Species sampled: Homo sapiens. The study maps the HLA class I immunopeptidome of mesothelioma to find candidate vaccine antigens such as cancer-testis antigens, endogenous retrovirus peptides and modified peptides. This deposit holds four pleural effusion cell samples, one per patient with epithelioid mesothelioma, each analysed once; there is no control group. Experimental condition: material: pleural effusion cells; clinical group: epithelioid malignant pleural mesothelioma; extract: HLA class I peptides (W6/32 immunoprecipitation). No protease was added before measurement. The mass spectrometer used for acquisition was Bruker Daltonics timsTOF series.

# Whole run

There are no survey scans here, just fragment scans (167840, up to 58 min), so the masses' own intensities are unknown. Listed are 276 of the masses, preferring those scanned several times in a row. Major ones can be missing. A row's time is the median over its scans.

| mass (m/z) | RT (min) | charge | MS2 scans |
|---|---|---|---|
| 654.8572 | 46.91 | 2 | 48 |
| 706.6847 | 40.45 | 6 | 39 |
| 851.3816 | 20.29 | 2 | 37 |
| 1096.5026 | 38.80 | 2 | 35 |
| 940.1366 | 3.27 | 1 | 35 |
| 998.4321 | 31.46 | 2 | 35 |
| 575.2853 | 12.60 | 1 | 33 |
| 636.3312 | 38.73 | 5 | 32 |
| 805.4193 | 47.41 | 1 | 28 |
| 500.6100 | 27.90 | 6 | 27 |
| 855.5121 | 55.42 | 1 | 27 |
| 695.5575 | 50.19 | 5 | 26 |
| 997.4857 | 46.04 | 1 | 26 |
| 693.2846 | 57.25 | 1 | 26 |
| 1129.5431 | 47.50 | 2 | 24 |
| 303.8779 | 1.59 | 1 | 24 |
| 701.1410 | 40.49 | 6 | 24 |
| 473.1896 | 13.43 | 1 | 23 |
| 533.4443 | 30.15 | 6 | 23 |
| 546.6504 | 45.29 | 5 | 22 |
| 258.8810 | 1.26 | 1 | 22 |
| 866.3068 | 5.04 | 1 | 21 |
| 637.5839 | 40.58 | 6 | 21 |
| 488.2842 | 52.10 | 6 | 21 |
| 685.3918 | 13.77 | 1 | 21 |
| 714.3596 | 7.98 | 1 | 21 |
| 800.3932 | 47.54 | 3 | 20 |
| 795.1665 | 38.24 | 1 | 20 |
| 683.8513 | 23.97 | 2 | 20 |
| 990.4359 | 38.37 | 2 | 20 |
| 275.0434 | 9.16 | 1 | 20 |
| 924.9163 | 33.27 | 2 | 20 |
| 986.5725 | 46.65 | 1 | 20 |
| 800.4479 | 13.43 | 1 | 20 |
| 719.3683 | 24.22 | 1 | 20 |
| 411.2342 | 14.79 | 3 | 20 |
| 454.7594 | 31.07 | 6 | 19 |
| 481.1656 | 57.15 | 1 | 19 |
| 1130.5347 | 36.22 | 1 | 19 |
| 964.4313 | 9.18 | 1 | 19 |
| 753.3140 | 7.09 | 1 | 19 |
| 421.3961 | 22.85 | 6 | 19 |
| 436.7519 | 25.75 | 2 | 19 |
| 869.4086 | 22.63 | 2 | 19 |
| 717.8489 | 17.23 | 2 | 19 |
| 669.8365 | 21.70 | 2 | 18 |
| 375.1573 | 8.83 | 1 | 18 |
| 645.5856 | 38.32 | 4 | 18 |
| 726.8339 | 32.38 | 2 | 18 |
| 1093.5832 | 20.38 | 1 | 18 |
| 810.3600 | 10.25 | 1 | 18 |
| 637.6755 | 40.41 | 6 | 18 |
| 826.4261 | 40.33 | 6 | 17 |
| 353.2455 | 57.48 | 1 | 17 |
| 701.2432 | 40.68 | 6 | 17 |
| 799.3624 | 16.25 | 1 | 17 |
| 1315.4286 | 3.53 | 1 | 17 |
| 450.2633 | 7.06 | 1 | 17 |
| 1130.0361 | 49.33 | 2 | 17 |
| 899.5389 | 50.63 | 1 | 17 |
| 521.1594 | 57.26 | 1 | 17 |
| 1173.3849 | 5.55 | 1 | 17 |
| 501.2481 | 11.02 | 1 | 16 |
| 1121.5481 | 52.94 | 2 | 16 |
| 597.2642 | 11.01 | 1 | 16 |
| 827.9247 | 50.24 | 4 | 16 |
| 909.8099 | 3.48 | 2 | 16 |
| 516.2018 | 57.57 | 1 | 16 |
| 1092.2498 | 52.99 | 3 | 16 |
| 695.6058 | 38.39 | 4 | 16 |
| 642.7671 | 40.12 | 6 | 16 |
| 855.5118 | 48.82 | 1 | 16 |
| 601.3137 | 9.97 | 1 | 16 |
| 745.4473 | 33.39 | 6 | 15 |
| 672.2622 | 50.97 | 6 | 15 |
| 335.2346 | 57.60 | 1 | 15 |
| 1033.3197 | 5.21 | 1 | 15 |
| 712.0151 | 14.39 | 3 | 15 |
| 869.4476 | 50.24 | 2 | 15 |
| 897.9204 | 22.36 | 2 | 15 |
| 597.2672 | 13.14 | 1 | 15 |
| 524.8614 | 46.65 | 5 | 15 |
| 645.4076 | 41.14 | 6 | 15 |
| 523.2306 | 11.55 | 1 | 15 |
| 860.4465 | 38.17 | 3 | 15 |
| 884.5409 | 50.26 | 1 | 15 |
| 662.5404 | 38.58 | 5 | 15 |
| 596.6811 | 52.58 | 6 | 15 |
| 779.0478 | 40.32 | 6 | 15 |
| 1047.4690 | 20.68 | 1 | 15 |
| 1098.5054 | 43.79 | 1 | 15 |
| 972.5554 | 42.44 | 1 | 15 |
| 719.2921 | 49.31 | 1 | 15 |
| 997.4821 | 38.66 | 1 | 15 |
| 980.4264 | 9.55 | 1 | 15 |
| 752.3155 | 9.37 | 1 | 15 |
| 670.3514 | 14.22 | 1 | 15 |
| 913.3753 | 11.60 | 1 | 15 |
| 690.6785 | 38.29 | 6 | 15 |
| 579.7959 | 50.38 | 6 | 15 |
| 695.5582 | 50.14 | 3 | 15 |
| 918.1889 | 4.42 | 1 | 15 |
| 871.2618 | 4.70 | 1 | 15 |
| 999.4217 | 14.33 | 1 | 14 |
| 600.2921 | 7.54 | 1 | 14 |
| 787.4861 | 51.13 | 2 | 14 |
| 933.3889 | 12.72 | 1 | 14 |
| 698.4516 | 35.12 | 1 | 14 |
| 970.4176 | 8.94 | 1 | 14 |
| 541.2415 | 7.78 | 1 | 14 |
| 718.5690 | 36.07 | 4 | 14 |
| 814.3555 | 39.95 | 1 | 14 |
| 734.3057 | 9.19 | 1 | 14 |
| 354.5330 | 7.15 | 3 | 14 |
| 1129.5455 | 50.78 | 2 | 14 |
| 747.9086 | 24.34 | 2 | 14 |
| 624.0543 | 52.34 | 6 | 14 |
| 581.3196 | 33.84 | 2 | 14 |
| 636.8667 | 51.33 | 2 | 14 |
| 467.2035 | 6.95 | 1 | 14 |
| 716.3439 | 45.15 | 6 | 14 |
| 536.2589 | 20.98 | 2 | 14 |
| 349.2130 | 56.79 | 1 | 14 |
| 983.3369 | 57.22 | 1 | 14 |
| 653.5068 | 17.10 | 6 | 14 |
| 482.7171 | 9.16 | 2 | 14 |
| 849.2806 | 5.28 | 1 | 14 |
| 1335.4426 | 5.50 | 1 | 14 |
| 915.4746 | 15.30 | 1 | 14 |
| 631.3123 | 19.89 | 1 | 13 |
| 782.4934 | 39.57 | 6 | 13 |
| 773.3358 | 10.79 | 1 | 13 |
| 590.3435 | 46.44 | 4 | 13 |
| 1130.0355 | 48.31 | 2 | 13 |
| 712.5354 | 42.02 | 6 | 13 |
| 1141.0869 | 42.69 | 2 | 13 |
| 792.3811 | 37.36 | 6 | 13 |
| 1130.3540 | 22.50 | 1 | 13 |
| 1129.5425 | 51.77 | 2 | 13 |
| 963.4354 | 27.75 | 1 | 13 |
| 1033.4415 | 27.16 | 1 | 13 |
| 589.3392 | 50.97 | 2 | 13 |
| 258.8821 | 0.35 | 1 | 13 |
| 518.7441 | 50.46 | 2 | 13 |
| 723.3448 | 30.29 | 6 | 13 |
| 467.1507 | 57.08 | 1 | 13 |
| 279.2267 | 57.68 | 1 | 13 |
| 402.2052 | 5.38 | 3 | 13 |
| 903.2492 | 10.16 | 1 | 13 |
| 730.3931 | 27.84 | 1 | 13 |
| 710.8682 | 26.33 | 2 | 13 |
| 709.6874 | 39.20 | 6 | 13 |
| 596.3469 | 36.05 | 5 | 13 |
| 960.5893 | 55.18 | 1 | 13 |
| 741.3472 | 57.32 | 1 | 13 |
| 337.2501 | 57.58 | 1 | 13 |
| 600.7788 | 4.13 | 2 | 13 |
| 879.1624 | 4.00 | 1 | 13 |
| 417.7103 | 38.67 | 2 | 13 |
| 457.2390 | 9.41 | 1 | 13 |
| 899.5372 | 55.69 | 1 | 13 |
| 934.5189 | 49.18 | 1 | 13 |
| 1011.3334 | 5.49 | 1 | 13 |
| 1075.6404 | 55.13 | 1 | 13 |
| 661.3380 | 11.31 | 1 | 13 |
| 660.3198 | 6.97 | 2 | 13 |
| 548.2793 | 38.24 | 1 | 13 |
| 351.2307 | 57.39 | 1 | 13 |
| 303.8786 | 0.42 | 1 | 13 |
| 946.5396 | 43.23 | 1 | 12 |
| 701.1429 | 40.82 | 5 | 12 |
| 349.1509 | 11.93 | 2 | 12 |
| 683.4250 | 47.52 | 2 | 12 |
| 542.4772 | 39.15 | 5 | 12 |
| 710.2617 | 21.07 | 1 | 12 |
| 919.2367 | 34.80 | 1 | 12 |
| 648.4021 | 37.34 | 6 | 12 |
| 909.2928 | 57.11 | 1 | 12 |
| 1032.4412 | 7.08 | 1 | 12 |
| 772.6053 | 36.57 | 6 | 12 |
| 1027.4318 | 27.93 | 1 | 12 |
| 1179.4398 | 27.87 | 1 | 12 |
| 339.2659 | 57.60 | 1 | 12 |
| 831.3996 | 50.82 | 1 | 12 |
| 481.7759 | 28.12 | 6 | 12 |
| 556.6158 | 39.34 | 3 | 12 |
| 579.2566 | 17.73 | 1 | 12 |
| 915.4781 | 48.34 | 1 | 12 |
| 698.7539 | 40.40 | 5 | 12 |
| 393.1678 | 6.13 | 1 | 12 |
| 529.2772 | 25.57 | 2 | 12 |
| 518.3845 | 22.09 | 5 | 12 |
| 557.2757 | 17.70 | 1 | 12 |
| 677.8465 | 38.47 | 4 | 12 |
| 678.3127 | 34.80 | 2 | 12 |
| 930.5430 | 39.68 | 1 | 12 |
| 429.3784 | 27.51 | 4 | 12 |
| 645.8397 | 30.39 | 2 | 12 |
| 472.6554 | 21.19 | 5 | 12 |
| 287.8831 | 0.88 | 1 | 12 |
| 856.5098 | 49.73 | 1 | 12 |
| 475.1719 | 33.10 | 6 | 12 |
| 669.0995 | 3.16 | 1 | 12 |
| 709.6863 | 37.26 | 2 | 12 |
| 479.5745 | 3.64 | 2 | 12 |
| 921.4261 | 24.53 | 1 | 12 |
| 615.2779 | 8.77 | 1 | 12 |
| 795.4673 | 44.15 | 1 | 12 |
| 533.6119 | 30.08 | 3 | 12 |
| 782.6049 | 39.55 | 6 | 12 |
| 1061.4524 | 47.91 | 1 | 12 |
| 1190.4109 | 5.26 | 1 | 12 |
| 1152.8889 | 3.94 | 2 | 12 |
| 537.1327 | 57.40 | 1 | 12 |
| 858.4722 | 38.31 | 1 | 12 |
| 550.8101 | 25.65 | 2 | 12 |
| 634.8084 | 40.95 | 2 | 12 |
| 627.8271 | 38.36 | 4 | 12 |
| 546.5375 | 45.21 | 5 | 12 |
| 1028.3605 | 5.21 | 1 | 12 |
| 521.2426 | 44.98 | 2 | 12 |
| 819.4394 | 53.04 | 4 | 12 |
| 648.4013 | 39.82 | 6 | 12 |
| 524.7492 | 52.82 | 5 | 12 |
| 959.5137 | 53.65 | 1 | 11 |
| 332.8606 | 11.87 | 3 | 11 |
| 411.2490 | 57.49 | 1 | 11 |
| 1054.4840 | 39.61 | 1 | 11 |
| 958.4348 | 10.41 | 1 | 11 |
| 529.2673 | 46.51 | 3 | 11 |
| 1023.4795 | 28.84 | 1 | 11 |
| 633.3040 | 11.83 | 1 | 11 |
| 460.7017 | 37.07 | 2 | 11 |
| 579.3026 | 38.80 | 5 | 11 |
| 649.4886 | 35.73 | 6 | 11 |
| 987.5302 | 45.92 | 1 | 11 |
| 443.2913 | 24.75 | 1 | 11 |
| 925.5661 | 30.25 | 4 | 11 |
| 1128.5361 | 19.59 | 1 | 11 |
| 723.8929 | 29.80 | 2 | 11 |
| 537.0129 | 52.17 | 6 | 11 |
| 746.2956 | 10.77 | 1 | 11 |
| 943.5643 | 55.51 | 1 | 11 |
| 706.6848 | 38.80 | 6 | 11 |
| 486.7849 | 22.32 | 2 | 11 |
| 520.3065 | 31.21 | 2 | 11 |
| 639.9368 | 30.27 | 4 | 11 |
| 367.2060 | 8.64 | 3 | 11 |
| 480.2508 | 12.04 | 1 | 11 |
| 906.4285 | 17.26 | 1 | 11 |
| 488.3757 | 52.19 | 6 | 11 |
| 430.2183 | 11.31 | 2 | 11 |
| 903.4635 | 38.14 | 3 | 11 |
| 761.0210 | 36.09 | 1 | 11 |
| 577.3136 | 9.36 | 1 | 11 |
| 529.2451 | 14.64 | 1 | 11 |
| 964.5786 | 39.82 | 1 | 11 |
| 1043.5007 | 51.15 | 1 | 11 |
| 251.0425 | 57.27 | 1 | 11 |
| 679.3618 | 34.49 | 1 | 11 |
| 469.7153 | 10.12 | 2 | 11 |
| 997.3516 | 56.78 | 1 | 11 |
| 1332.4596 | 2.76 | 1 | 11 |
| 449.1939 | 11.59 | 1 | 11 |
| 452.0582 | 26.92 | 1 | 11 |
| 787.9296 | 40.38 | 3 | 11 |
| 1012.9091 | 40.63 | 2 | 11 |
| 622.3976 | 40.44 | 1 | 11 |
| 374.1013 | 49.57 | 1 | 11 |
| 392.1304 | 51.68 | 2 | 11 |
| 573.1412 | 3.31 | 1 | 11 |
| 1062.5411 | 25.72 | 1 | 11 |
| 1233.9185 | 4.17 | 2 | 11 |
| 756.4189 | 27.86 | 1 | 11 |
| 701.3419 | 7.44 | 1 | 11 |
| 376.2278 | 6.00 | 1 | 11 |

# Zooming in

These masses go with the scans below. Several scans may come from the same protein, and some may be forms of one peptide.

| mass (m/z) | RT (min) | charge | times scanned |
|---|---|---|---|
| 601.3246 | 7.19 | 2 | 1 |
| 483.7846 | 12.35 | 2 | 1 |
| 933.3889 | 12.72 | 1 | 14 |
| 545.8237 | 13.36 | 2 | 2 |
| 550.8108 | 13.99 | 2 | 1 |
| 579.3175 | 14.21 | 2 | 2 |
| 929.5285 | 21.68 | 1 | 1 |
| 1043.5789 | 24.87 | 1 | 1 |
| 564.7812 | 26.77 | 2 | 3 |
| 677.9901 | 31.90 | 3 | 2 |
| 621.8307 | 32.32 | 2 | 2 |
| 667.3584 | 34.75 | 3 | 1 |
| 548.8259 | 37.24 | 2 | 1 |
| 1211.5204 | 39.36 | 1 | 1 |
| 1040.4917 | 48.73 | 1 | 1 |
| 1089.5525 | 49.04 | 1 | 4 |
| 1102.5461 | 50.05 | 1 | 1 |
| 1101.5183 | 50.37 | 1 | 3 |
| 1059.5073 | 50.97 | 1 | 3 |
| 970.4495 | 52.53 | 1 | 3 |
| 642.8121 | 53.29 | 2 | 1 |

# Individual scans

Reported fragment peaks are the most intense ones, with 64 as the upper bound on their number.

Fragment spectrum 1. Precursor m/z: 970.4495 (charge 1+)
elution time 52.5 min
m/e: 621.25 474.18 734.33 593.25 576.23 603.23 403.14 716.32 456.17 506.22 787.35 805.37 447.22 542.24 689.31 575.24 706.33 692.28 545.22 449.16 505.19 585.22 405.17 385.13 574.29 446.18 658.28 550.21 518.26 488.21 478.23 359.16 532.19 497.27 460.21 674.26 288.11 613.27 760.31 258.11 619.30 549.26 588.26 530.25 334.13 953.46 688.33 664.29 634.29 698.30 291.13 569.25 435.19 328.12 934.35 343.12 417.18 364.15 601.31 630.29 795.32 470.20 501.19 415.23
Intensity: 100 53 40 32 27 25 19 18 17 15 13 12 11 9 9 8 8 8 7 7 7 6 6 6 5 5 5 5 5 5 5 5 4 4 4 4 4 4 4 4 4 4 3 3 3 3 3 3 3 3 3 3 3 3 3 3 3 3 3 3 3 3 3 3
Sequence: DTADAFIAF, probability 0.95
Protein: TBC1 domain family member 14 (TBC1D14, Q9P2M4)
Peak assignments: 497.27 (y4), 288.11 (b3), 403.14 (b4), 474.18 (b5), 621.25 (b6), 734.33 (b7), 805.37 (b8), 385.13 (b4-H2O), 456.17 (b5-H2O), 603.23 (b6-H2O), 716.32 (b7-H2O), 787.35 (b8-H2O), 446.18 (a5), 593.25 (a6), 706.33 (a7), 258.11 (internal ADA), 334.13 (internal DAF), 359.16 (internal TADA), 405.17 (internal ADAF), 447.22 (internal DAFI)

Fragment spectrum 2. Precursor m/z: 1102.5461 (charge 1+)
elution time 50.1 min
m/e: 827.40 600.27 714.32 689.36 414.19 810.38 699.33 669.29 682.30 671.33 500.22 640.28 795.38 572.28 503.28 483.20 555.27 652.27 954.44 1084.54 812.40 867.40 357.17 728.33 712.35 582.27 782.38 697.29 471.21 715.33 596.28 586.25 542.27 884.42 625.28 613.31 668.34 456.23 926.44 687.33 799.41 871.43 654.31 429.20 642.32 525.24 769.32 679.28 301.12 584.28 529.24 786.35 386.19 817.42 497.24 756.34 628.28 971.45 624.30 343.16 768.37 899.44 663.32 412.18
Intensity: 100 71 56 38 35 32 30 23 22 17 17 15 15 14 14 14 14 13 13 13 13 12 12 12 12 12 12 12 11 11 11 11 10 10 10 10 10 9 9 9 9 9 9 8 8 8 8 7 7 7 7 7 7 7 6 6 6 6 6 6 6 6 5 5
Sequence: DVAQWNIGSL, probability 0.99
Protein: Lysine-specific demethylase 4B (KDM4B, O94953)
Peak assignments: 503.28 (y5), 689.36 (y6), 817.42 (y7), 414.19 (b4), 600.27 (b5), 714.32 (b6), 827.40 (b7), 884.42 (b8), 971.45 (b9), 799.41 (y7-H2O), 871.43 (y8-NH3), 582.27 (b5-H2O), 697.29 (b6-NH3), 810.38 (b7-NH3), 867.40 (b8-NH3), 386.19 (a4), 572.28 (a5), 1084.54 (precursor-H2O), 301.12 (internal WN), 500.22 (internal AQWN), 542.27 (internal QWNI), 715.33 (b6 iso1)

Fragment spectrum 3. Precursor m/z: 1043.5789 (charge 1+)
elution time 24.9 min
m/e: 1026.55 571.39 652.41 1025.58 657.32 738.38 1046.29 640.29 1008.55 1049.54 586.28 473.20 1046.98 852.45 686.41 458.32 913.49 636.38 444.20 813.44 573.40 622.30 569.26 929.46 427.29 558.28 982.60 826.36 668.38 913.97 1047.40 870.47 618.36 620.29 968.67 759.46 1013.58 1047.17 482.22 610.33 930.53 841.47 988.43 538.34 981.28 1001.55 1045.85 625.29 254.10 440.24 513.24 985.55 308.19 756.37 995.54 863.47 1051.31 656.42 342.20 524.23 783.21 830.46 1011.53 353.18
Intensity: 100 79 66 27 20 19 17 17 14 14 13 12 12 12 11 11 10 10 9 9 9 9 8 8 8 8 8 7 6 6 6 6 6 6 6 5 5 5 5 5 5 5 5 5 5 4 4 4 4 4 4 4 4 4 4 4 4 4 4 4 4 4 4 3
Sequence: NVGSDIAVLR, probability 0.99
Protein: Cyclic AMP-dependent transcription factor ATF-6 alpha (ATF6, P18850)
Peak assignments: 458.32 (y4), 571.39 (y5), 686.41 (y6), 830.46 (y8), 473.20 (b5), 586.28 (b6), 657.32 (b7), 756.37 (b8), 813.44 (y8-NH3), 569.26 (b6-NH3), 640.29 (b7-NH3), 738.38 (b8-H2O), 852.45 (b9-NH3), 558.28 (a6), 1025.58 (precursor-H2O), 1026.55 (precursor-NH3)

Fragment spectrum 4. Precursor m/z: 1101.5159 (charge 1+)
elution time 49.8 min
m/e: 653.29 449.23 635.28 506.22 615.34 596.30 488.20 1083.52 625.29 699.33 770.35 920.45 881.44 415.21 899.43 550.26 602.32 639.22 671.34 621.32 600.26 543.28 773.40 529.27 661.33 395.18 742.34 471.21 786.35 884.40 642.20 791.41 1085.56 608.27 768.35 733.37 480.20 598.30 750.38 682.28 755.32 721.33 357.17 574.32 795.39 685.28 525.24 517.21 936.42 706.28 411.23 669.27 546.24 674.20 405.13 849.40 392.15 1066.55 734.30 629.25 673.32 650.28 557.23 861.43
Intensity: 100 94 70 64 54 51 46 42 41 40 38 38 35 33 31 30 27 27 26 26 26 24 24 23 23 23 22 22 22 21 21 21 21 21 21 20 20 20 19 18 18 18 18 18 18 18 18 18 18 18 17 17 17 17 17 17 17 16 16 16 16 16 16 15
Sequence: ETFQFPVAY, probability 0.99
Protein: Synaptotagmin-10 (SYT10, Q6XYQ8)
Peak assignments: 449.23 (y4), 596.30 (y5), 506.22 (b4), 653.29 (b5), 849.40 (b7), 920.45 (b8), 488.20 (b4-H2O), 635.28 (b5-H2O), 625.29 (a5), 1083.52 (precursor-H2O)

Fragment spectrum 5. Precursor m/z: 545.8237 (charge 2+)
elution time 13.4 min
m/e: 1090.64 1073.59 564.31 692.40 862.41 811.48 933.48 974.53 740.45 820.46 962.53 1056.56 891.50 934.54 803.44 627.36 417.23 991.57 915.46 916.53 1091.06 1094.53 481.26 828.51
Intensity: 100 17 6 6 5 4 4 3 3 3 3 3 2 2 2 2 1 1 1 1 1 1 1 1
Sequence: VYALKRQGR, probability 0.90
Protein: Histone H4 (H4C1, P62805)
Peak assignments: 828.51 (y7), 991.57 (y8), 916.53 (b8), 627.36 (y5-NH3), 740.45 (y6-NH3), 811.48 (y7-NH3), 974.53 (y8-NH3), 1090.64 (precursor)
Probably co-isolated: EAAQKFLER/2 at m/z 546.29, with 564.31 (y4), 692.40 (y5), 820.46 (y6), 891.50 (y7), 962.53 (y8)

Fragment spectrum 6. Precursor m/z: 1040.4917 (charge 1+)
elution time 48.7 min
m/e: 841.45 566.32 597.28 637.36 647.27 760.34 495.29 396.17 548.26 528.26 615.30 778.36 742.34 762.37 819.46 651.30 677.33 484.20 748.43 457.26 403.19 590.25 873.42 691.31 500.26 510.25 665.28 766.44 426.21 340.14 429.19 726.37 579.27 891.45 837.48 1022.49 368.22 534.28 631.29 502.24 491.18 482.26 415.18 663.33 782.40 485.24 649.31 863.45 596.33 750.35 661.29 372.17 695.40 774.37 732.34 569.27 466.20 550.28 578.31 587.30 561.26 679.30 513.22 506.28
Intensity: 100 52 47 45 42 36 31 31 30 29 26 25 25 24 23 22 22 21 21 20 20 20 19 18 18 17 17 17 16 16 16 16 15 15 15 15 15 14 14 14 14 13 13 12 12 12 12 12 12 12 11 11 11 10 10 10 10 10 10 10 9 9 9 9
Sequence: EEVGLSYLM, probability 0.99
Protein: Acidic leucine-rich nuclear phosphoprotein 32 family member E (ANP32E, Q9BTT0)
Peak assignments: 426.21 (y3), 513.22 (y4), 782.40 (y7), 415.18 (b4), 528.26 (b5), 615.30 (b6), 778.36 (b7), 891.45 (b8), 510.25 (b5-H2O), 597.28 (b6-H2O), 760.34 (b7-H2O), 873.42 (b8-H2O), 500.26 (a5), 587.30 (a6), 750.35 (a7), 863.45 (a8), 1022.49 (precursor-H2O)

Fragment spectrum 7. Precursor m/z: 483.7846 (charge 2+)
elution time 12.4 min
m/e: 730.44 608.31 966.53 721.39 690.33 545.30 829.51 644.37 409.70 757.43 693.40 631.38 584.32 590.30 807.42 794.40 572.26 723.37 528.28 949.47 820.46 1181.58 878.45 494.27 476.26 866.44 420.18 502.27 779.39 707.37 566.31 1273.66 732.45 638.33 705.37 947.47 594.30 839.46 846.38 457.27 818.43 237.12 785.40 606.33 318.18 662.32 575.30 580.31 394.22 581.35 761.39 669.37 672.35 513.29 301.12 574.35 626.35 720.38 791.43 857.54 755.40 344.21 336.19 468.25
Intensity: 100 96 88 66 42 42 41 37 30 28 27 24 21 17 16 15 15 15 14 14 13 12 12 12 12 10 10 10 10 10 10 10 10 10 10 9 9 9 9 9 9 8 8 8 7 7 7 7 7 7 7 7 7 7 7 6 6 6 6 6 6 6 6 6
Sequence: HVVGTNIVK, probability 0.99
Protein: Nucleolar pre-ribosomal-associated protein 1 (URB1, O60287)
Peak assignments: 574.35 (y5), 631.38 (y6), 730.44 (y7), 829.51 (y8), 494.27 (b5), 608.31 (b6), 721.39 (b7), 820.46 (b8), 318.18 (b3-H2O), 476.26 (b5-H2O), 590.30 (b6-H2O), 580.31 (a6), 693.40 (a7)

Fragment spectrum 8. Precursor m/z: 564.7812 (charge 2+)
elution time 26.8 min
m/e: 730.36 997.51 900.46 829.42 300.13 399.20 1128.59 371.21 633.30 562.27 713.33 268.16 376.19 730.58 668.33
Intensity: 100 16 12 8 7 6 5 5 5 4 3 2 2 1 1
Sequence: not identified

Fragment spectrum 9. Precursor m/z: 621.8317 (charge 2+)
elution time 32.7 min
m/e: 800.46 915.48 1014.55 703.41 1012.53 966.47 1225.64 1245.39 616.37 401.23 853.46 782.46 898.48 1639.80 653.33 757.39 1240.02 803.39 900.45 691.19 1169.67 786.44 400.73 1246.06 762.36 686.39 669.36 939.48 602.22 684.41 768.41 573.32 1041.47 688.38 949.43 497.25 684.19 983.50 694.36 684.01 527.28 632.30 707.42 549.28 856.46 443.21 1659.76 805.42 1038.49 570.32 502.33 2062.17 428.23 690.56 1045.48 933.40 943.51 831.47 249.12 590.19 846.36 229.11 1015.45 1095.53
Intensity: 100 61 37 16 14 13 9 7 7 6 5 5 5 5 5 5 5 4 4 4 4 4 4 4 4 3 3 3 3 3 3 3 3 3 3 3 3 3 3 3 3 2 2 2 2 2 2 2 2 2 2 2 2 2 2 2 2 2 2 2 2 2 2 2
Sequence: DIVDPSNTLLR, probability 0.99
Protein: FYVE, RhoGEF and PH domain-containing protein 2 (FGD2, Q7Z6J4)
Peak assignments: 502.33 (y4), 616.37 (y5), 703.41 (y6), 800.46 (y7), 400.73 (y7++), 915.48 (y8), 1014.55 (y9), 229.11 (b2), 443.21 (b4), 686.39 (y6-NH3), 782.46 (y7-H2O)

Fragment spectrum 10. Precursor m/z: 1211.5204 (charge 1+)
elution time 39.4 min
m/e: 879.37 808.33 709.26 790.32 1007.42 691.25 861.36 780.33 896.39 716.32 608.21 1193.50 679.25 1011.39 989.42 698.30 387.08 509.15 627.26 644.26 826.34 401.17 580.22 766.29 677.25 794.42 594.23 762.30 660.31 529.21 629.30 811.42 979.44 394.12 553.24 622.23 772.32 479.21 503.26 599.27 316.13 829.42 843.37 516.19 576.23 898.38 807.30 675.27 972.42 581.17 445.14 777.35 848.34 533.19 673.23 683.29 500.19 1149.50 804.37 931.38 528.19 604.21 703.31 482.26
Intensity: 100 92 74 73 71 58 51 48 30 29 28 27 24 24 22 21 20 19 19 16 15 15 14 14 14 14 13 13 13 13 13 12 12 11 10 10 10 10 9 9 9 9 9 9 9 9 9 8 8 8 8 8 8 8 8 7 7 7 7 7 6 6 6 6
Sequence: SLYDDDVAQW, probability 0.99
Protein: Lysine-specific demethylase 4B (KDM4B, O94953)
Peak assignments: 503.26 (y4), 848.34 (y7), 1011.39 (y8), 479.21 (b4), 594.23 (b5), 709.26 (b6), 808.33 (b7), 879.37 (b8), 1007.42 (b9), 576.23 (b5-H2O), 691.25 (b6-H2O), 790.32 (b7-H2O), 861.36 (b8-H2O), 989.42 (b9-H2O), 780.33 (a7), 979.44 (a9), 1193.50 (precursor-H2O), 394.12 (internal YDD), 401.17 (internal DDVA), 509.15 (internal YDDD)

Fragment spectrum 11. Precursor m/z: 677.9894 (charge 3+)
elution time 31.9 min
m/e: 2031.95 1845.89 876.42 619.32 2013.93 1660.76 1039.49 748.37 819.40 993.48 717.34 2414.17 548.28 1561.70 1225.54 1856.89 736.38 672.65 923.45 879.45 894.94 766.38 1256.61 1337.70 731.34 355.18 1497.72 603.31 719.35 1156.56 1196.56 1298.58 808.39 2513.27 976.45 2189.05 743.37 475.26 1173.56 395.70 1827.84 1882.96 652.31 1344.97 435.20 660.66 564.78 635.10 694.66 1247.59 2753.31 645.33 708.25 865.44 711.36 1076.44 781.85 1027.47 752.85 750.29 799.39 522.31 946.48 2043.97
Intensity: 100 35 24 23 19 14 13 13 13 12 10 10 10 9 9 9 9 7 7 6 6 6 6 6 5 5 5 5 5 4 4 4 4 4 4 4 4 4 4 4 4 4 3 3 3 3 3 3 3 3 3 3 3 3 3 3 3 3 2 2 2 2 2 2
Sequence: unknown

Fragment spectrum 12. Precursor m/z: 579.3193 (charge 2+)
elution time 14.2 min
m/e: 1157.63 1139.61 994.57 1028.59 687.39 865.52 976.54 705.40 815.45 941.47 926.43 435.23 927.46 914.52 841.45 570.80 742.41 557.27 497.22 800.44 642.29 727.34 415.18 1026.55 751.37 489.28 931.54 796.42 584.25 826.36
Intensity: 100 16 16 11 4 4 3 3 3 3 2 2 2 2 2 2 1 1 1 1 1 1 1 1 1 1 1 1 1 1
Sequence: EPVQRIPRY, probability 0.99
Protein: FYVE, RhoGEF and PH domain-containing protein 2 (FGD2, Q7Z6J4) (or a close relative)
Peak assignments: 435.23 (y3), 931.54 (y7), 1028.59 (y8), 976.54 (b8), 687.39 (y5-NH3), 815.45 (y6-NH3), 914.52 (y7-NH3), 705.40 (b6-H2O), 570.80 (precursor-NH3++), 1157.63 (precursor)

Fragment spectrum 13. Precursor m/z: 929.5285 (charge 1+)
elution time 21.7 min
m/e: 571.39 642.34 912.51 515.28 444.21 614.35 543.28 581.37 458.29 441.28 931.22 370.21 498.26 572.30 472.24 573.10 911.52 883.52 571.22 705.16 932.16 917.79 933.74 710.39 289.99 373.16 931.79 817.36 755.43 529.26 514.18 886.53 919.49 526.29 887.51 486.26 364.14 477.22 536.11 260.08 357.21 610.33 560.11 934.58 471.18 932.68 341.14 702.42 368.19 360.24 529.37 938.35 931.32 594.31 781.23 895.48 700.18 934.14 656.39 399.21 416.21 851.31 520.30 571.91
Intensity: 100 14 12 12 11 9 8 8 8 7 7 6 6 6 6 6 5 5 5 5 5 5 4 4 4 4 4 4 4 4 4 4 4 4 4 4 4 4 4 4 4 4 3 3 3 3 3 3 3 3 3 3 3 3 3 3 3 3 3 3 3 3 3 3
Relative to scan 3, the neutral mass is about 114.05 Da lighter. The peaks in common include that scan's y5. Shifted by that mass: that scan's b6 to 472.24 (b5 here), b7 to 543.28 (b6 here), b8 to 642.34 (b7 here).
Sequence: VGSDIAVLR, probability 0.98
Protein: Cyclic AMP-dependent transcription factor ATF-6 alpha (ATF6, P18850)
Peak assignments: 571.39 (y5), 472.24 (b5), 543.28 (b6), 642.34 (b7), 755.43 (b8), 441.28 (y4-NH3), 341.14 (b4-H2O), 515.28 (a6), 614.35 (a7), 911.52 (precursor-H2O), 912.51 (precursor-NH3)

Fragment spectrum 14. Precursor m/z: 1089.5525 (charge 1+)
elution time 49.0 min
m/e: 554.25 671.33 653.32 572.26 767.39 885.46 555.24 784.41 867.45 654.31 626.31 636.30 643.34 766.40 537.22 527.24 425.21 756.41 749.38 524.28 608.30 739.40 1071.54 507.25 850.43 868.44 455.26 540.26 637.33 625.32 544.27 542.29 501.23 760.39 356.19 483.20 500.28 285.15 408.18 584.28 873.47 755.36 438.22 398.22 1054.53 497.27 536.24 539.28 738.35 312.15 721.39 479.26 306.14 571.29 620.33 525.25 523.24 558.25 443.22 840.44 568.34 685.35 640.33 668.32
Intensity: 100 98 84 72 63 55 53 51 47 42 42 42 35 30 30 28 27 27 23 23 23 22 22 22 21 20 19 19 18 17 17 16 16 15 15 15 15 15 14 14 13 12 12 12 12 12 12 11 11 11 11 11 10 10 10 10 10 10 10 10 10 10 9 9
Sequence: ESIGNAVLTW, probability 0.99
Protein: TBC1 domain family member 14 (TBC1D14, Q9P2M4)
Peak assignments: 306.14 (y2), 760.39 (y7), 873.47 (y8), 501.23 (b5), 572.26 (b6), 671.33 (b7), 784.41 (b8), 885.46 (b9), 500.28 (y4-H2O), 685.35 (y6-H2O), 554.25 (b6-H2O), 555.24 (b6-NH3), 653.32 (b7-H2O), 654.31 (b7-NH3), 766.40 (b8-H2O), 767.39 (b8-NH3), 867.45 (b9-H2O), 868.44 (b9-NH3), 544.27 (a6), 643.34 (a7), 756.41 (a8), 1071.54 (precursor-H2O), 285.15 (internal IGN), 356.19 (internal IGNA)

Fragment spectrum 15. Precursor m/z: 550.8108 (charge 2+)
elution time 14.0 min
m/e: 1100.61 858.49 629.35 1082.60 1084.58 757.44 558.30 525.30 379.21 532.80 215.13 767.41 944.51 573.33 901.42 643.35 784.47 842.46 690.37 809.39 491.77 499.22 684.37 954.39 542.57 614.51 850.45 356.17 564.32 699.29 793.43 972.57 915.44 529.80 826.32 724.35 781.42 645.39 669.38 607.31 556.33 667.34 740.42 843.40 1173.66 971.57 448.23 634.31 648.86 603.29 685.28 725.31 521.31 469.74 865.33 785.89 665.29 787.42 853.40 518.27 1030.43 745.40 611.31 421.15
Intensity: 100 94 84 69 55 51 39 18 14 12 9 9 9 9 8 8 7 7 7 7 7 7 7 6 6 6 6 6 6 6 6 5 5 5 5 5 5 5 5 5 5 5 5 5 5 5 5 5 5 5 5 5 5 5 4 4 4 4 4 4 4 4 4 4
Sequence: EITKAFHVR, probability 0.99
Protein: Rho-related BTB domain-containing protein 1 (RHOBTB1, O94844) (or a close relative)
Peak assignments: 558.30 (y4), 629.35 (y5), 757.44 (y6), 379.21 (y6++), 858.49 (y7), 971.57 (y8), 690.37 (b6), 740.42 (y6-NH3), 525.30 (b5-H2O), 215.13 (a2), 1100.61 (precursor), 356.17 (internal AFH), 972.57 (y8 iso1)

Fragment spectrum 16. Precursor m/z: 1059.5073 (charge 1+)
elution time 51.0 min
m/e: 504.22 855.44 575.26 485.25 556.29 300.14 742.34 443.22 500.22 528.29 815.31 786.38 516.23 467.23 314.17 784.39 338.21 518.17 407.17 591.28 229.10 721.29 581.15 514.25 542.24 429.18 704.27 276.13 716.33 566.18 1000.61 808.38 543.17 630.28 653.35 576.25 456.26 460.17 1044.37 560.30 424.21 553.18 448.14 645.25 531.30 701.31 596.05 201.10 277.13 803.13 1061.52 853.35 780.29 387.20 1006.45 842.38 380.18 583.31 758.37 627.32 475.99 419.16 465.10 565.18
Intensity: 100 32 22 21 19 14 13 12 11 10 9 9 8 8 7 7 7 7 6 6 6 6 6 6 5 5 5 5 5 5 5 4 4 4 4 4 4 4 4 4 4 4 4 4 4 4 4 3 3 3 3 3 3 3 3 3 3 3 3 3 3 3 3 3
Sequence: EIIEAPMAW, probability 0.99
Protein: Glycine amidinotransferase, mitochondrial (GATM, P50440)
Peak assignments: 276.13 (y2), 407.17 (y3), 504.22 (y4), 575.26 (y5), 485.25 (b4), 556.29 (b5), 653.35 (b6), 784.39 (b7), 855.44 (b8), 467.23 (b4-H2O), 201.10 (internal PM-CO), 229.10 (internal PM), 300.14 (internal APM), 314.17 (internal IEA), 429.18 (internal EAPM)

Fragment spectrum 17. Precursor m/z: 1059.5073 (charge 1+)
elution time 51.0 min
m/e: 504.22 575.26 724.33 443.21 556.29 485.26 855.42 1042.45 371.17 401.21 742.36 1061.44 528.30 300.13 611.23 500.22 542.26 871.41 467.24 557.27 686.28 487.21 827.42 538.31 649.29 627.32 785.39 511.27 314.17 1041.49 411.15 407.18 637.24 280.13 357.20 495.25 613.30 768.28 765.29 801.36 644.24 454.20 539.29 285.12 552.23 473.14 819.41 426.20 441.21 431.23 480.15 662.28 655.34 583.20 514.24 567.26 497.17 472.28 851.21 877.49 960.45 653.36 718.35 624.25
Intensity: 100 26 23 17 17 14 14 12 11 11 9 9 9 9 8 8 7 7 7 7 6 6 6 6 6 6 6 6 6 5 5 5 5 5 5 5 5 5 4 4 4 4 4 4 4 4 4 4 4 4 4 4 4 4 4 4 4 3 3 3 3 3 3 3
The same precursor as scan 16 and at about the same time. The peaks in common include scan 16's b4, b5, b8, y4 and y5.
Sequence: EIIEAPMAW, probability 0.99
Protein: Glycine amidinotransferase, mitochondrial (GATM, P50440)
Peak assignments: 504.22 (y4), 575.26 (y5), 485.26 (b4), 556.29 (b5), 855.42 (b8), 686.28 (y6-H2O), 528.30 (a5), 827.42 (a8), 1041.49 (precursor-H2O), 300.13 (internal APM), 314.17 (internal IEA), 371.17 (internal APMA)

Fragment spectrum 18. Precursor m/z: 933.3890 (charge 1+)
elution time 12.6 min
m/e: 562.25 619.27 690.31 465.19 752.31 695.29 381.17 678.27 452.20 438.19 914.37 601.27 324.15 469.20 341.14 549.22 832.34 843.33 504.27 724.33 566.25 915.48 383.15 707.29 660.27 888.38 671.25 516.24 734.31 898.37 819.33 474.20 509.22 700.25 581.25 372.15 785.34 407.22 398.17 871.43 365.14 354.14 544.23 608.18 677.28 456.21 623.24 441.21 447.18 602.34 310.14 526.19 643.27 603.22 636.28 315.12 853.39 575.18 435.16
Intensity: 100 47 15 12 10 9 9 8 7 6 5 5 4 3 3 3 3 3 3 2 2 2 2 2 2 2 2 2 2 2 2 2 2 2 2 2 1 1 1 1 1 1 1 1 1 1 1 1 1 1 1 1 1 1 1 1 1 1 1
Sequence: NEAGPPEGY, probability 0.99
Protein: Acidic leucine-rich nuclear phosphoprotein 32 family member E (ANP32E, Q9BTT0)
Peak assignments: 465.19 (y4), 562.25 (y5), 619.27 (y6), 690.31 (y7), 819.33 (y8), 372.15 (b4), 469.20 (b5), 566.25 (b6), 695.29 (b7), 752.31 (b8), 447.18 (y4-H2O), 544.23 (y5-H2O), 354.14 (b4-H2O), 549.22 (b6-NH3), 677.28 (b7-H2O), 678.27 (b7-NH3), 734.31 (b8-H2O), 441.21 (a5), 324.15 (internal PPE), 381.17 (internal GPPE)

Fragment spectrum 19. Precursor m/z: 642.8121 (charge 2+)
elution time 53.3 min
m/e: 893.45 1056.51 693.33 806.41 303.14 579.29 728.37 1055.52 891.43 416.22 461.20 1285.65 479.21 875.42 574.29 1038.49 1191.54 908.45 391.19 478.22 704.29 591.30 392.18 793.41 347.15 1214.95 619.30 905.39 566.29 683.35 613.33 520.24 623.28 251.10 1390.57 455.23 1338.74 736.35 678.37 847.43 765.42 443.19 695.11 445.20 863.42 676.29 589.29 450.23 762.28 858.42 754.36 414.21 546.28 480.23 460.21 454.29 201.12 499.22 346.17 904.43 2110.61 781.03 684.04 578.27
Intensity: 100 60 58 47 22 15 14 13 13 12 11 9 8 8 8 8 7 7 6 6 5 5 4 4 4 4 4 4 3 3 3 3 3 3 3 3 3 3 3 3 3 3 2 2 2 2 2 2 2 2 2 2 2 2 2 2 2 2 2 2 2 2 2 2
Sequence: DLYSINYLHF, probability 0.99
Protein: Lysine-specific demethylase 4B (KDM4B, O94953) (or a close relative)
Peak assignments: 303.14 (y2), 416.22 (y3), 579.29 (y4), 693.33 (y5), 806.41 (y6), 893.45 (y7), 1056.51 (y8), 392.18 (b3), 479.21 (b4), 676.29 (y5-NH3), 875.42 (y7-H2O), 1038.49 (y8-H2O), 520.24 (y8-NH3++), 461.20 (b4-H2O), 574.29 (b5-H2O), 391.19 (internal INY), 414.21 (internal YLH), 478.22 (internal YSIN)

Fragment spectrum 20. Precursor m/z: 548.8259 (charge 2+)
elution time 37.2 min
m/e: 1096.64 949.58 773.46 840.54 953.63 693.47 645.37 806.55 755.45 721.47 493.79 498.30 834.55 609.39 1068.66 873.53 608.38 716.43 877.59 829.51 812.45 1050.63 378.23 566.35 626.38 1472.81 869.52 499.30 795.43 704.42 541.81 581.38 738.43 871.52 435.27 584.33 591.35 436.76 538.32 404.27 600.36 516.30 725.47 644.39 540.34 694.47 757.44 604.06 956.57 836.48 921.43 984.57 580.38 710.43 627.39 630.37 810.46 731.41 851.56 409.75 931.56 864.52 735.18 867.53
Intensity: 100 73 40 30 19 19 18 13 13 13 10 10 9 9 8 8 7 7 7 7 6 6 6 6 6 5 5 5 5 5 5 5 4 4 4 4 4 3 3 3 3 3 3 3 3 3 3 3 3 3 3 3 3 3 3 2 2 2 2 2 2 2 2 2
Sequence: not identified

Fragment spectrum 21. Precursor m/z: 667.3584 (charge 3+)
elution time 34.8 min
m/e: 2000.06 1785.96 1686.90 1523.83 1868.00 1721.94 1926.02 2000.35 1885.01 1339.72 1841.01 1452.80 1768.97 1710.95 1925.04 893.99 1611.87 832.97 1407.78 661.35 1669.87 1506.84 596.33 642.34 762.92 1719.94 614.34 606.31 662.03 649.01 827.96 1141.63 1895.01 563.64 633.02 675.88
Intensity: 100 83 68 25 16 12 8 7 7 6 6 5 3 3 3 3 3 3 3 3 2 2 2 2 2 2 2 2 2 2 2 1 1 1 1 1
Sequence: DVVYALKRQGRTLYGFGG, probability 0.99
Protein: Histone H4 (H4C1, P62805)
Peak assignments: 606.31 (y11++), 1339.72 (y12), 1452.80 (y13), 1523.83 (y14), 1686.90 (y15), 1785.96 (y16), 1885.01 (y17), 661.35 (b6), 1868.00 (b16), 1925.04 (b17), 1669.87 (y15-NH3), 2000.06 (precursor)

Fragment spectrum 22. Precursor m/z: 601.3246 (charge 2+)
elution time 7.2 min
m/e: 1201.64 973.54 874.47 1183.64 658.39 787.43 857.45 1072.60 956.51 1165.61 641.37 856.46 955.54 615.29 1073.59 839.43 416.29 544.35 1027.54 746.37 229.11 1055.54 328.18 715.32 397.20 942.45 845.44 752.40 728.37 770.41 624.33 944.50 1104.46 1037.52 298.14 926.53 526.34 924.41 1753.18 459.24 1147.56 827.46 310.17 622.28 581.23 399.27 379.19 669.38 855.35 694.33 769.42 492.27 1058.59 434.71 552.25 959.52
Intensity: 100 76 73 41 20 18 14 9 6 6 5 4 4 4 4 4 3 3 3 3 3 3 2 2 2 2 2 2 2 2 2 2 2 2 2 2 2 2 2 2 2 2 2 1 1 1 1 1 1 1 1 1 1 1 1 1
Sequence: EVVSENQRLK, probability 0.99
Protein: Cyclic AMP-dependent transcription factor ATF-6 alpha (ATF6, P18850)
Peak assignments: 416.29 (y3), 544.35 (y4), 658.39 (y5), 787.43 (y6), 874.47 (y7), 973.54 (y8), 1072.60 (y9), 229.11 (b2), 328.18 (b3), 942.45 (b8), 1055.54 (b9), 399.27 (y3-NH3), 526.34 (y4-H2O), 641.37 (y5-NH3), 769.42 (y6-H2O), 770.41 (y6-NH3), 856.46 (y7-H2O), 857.45 (y7-NH3), 955.54 (y8-H2O), 956.51 (y8-NH3), 310.17 (b3-H2O), 397.20 (b4-H2O), 1037.52 (b9-H2O), 1027.54 (a9), 1201.64 (precursor), 1073.59 (y9 iso1)

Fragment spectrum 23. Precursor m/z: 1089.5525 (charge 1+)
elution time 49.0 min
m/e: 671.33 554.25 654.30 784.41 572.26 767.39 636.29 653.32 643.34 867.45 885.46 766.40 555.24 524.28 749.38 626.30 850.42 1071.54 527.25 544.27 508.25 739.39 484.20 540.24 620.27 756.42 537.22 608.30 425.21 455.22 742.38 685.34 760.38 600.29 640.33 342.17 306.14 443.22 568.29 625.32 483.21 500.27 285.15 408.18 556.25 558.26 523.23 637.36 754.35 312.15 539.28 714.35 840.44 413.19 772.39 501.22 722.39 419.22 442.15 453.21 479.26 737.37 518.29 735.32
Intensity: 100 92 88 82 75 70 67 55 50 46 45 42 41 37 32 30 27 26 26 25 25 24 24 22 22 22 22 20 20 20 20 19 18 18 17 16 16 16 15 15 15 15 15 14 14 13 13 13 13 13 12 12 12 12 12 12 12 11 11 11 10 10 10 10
The same precursor as scan 14 and at about the same time. Recurring here: scan 14's b5, b6, b7, b8, b9, y2 and y7.
Sequence: ESIGNAVLTW, probability 0.99
Protein: TBC1 domain family member 14 (TBC1D14, Q9P2M4)
Peak assignments: 306.14 (y2), 419.22 (y3), 518.29 (y4), 760.38 (y7), 501.22 (b5), 572.26 (b6), 671.33 (b7), 784.41 (b8), 885.46 (b9), 500.27 (y4-H2O), 685.34 (y6-H2O), 742.38 (y7-H2O), 483.21 (b5-H2O), 484.20 (b5-NH3), 554.25 (b6-H2O), 555.24 (b6-NH3), 653.32 (b7-H2O), 654.30 (b7-NH3), 766.40 (b8-H2O), 767.39 (b8-NH3), 867.45 (b9-H2O), 544.27 (a6), 643.34 (a7), 756.42 (a8), 1071.54 (precursor-H2O), 285.15 (internal IGN), 342.17 (internal GNAV), 556.25 (b6-NH3 iso1)

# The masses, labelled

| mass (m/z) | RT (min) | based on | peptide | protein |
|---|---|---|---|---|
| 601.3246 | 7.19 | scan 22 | EVVSENQRLK | ATF6 |
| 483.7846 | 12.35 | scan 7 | HVVGTNIVK | URB1 |
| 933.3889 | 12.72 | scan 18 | NEAGPPEGY | ANP32E |
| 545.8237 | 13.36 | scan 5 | VYALKRQGR | H4C1 |
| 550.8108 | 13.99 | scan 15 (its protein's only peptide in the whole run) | EITKAFHVR | RHOBTB1 (or a close relative) (rests on one peptide) |
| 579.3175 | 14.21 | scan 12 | EPVQRIPRY | FGD2 (or a close relative) |
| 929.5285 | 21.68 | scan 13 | VGSDIAVLR | ATF6 |
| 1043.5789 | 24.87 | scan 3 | NVGSDIAVLR | ATF6 |
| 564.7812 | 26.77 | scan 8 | unlabelled | - |
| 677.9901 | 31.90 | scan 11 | unlabelled | - |
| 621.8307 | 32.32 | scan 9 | DIVDPSNTLLR | FGD2 |
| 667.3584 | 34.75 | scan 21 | DVVYALKRQGRTLYGFGG | H4C1 |
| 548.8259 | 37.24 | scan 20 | unlabelled | - |
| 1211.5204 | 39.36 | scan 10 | SLYDDDVAQW | KDM4B |
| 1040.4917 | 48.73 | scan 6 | EEVGLSYLM | ANP32E |
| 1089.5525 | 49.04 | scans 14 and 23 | ESIGNAVLTW | TBC1D14 |
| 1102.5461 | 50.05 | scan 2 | DVAQWNIGSL | KDM4B |
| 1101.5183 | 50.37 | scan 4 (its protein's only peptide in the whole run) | ETFQFPVAY | SYT10 (rests on one peptide) |
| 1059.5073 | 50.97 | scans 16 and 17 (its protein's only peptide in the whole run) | EIIEAPMAW | GATM (rests on one peptide) |
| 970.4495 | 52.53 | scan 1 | DTADAFIAF | TBC1D14 |
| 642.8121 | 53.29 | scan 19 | DLYSINYLHF | KDM4B (or a close relative) |

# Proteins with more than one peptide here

- Scans 1, 14 and 23: 2 peptides of TBC1 domain family member 14 (TBC1D14, Q9P2M4). These scans cover residues 368-377 and 522-530 of its 693 residues.
- Scans 2, 10 and 19: 3 peptides of Lysine-specific demethylase 4B (KDM4B, O94953). These scans cover residues 140-154 and 194-203 of its 1096 residues. 1 of the peptides could also come from a close relative.
- Scans 3, 13 and 22: 3 peptides of Cyclic AMP-dependent transcription factor ATF-6 alpha (ATF6, P18850). These scans cover residues 299-308 and 361-370 of its 670 residues.
- Scans 5 and 21: 2 peptides of Histone H4 (H4C1, P62805). These scans cover residues 86-103 of its 103 residues.
- Scans 6 and 18: 2 peptides of Acidic leucine-rich nuclear phosphoprotein 32 family member E (ANP32E, Q9BTT0). These scans cover residues 176-184 and 214-222 of its 268 residues.
- Scans 9 and 12: 2 peptides of FYVE, RhoGEF and PH domain-containing protein 2 (FGD2, Q7Z6J4). These scans cover residues 244-252 and 312-322 of its 655 residues. 1 of the peptides could also come from a close relative.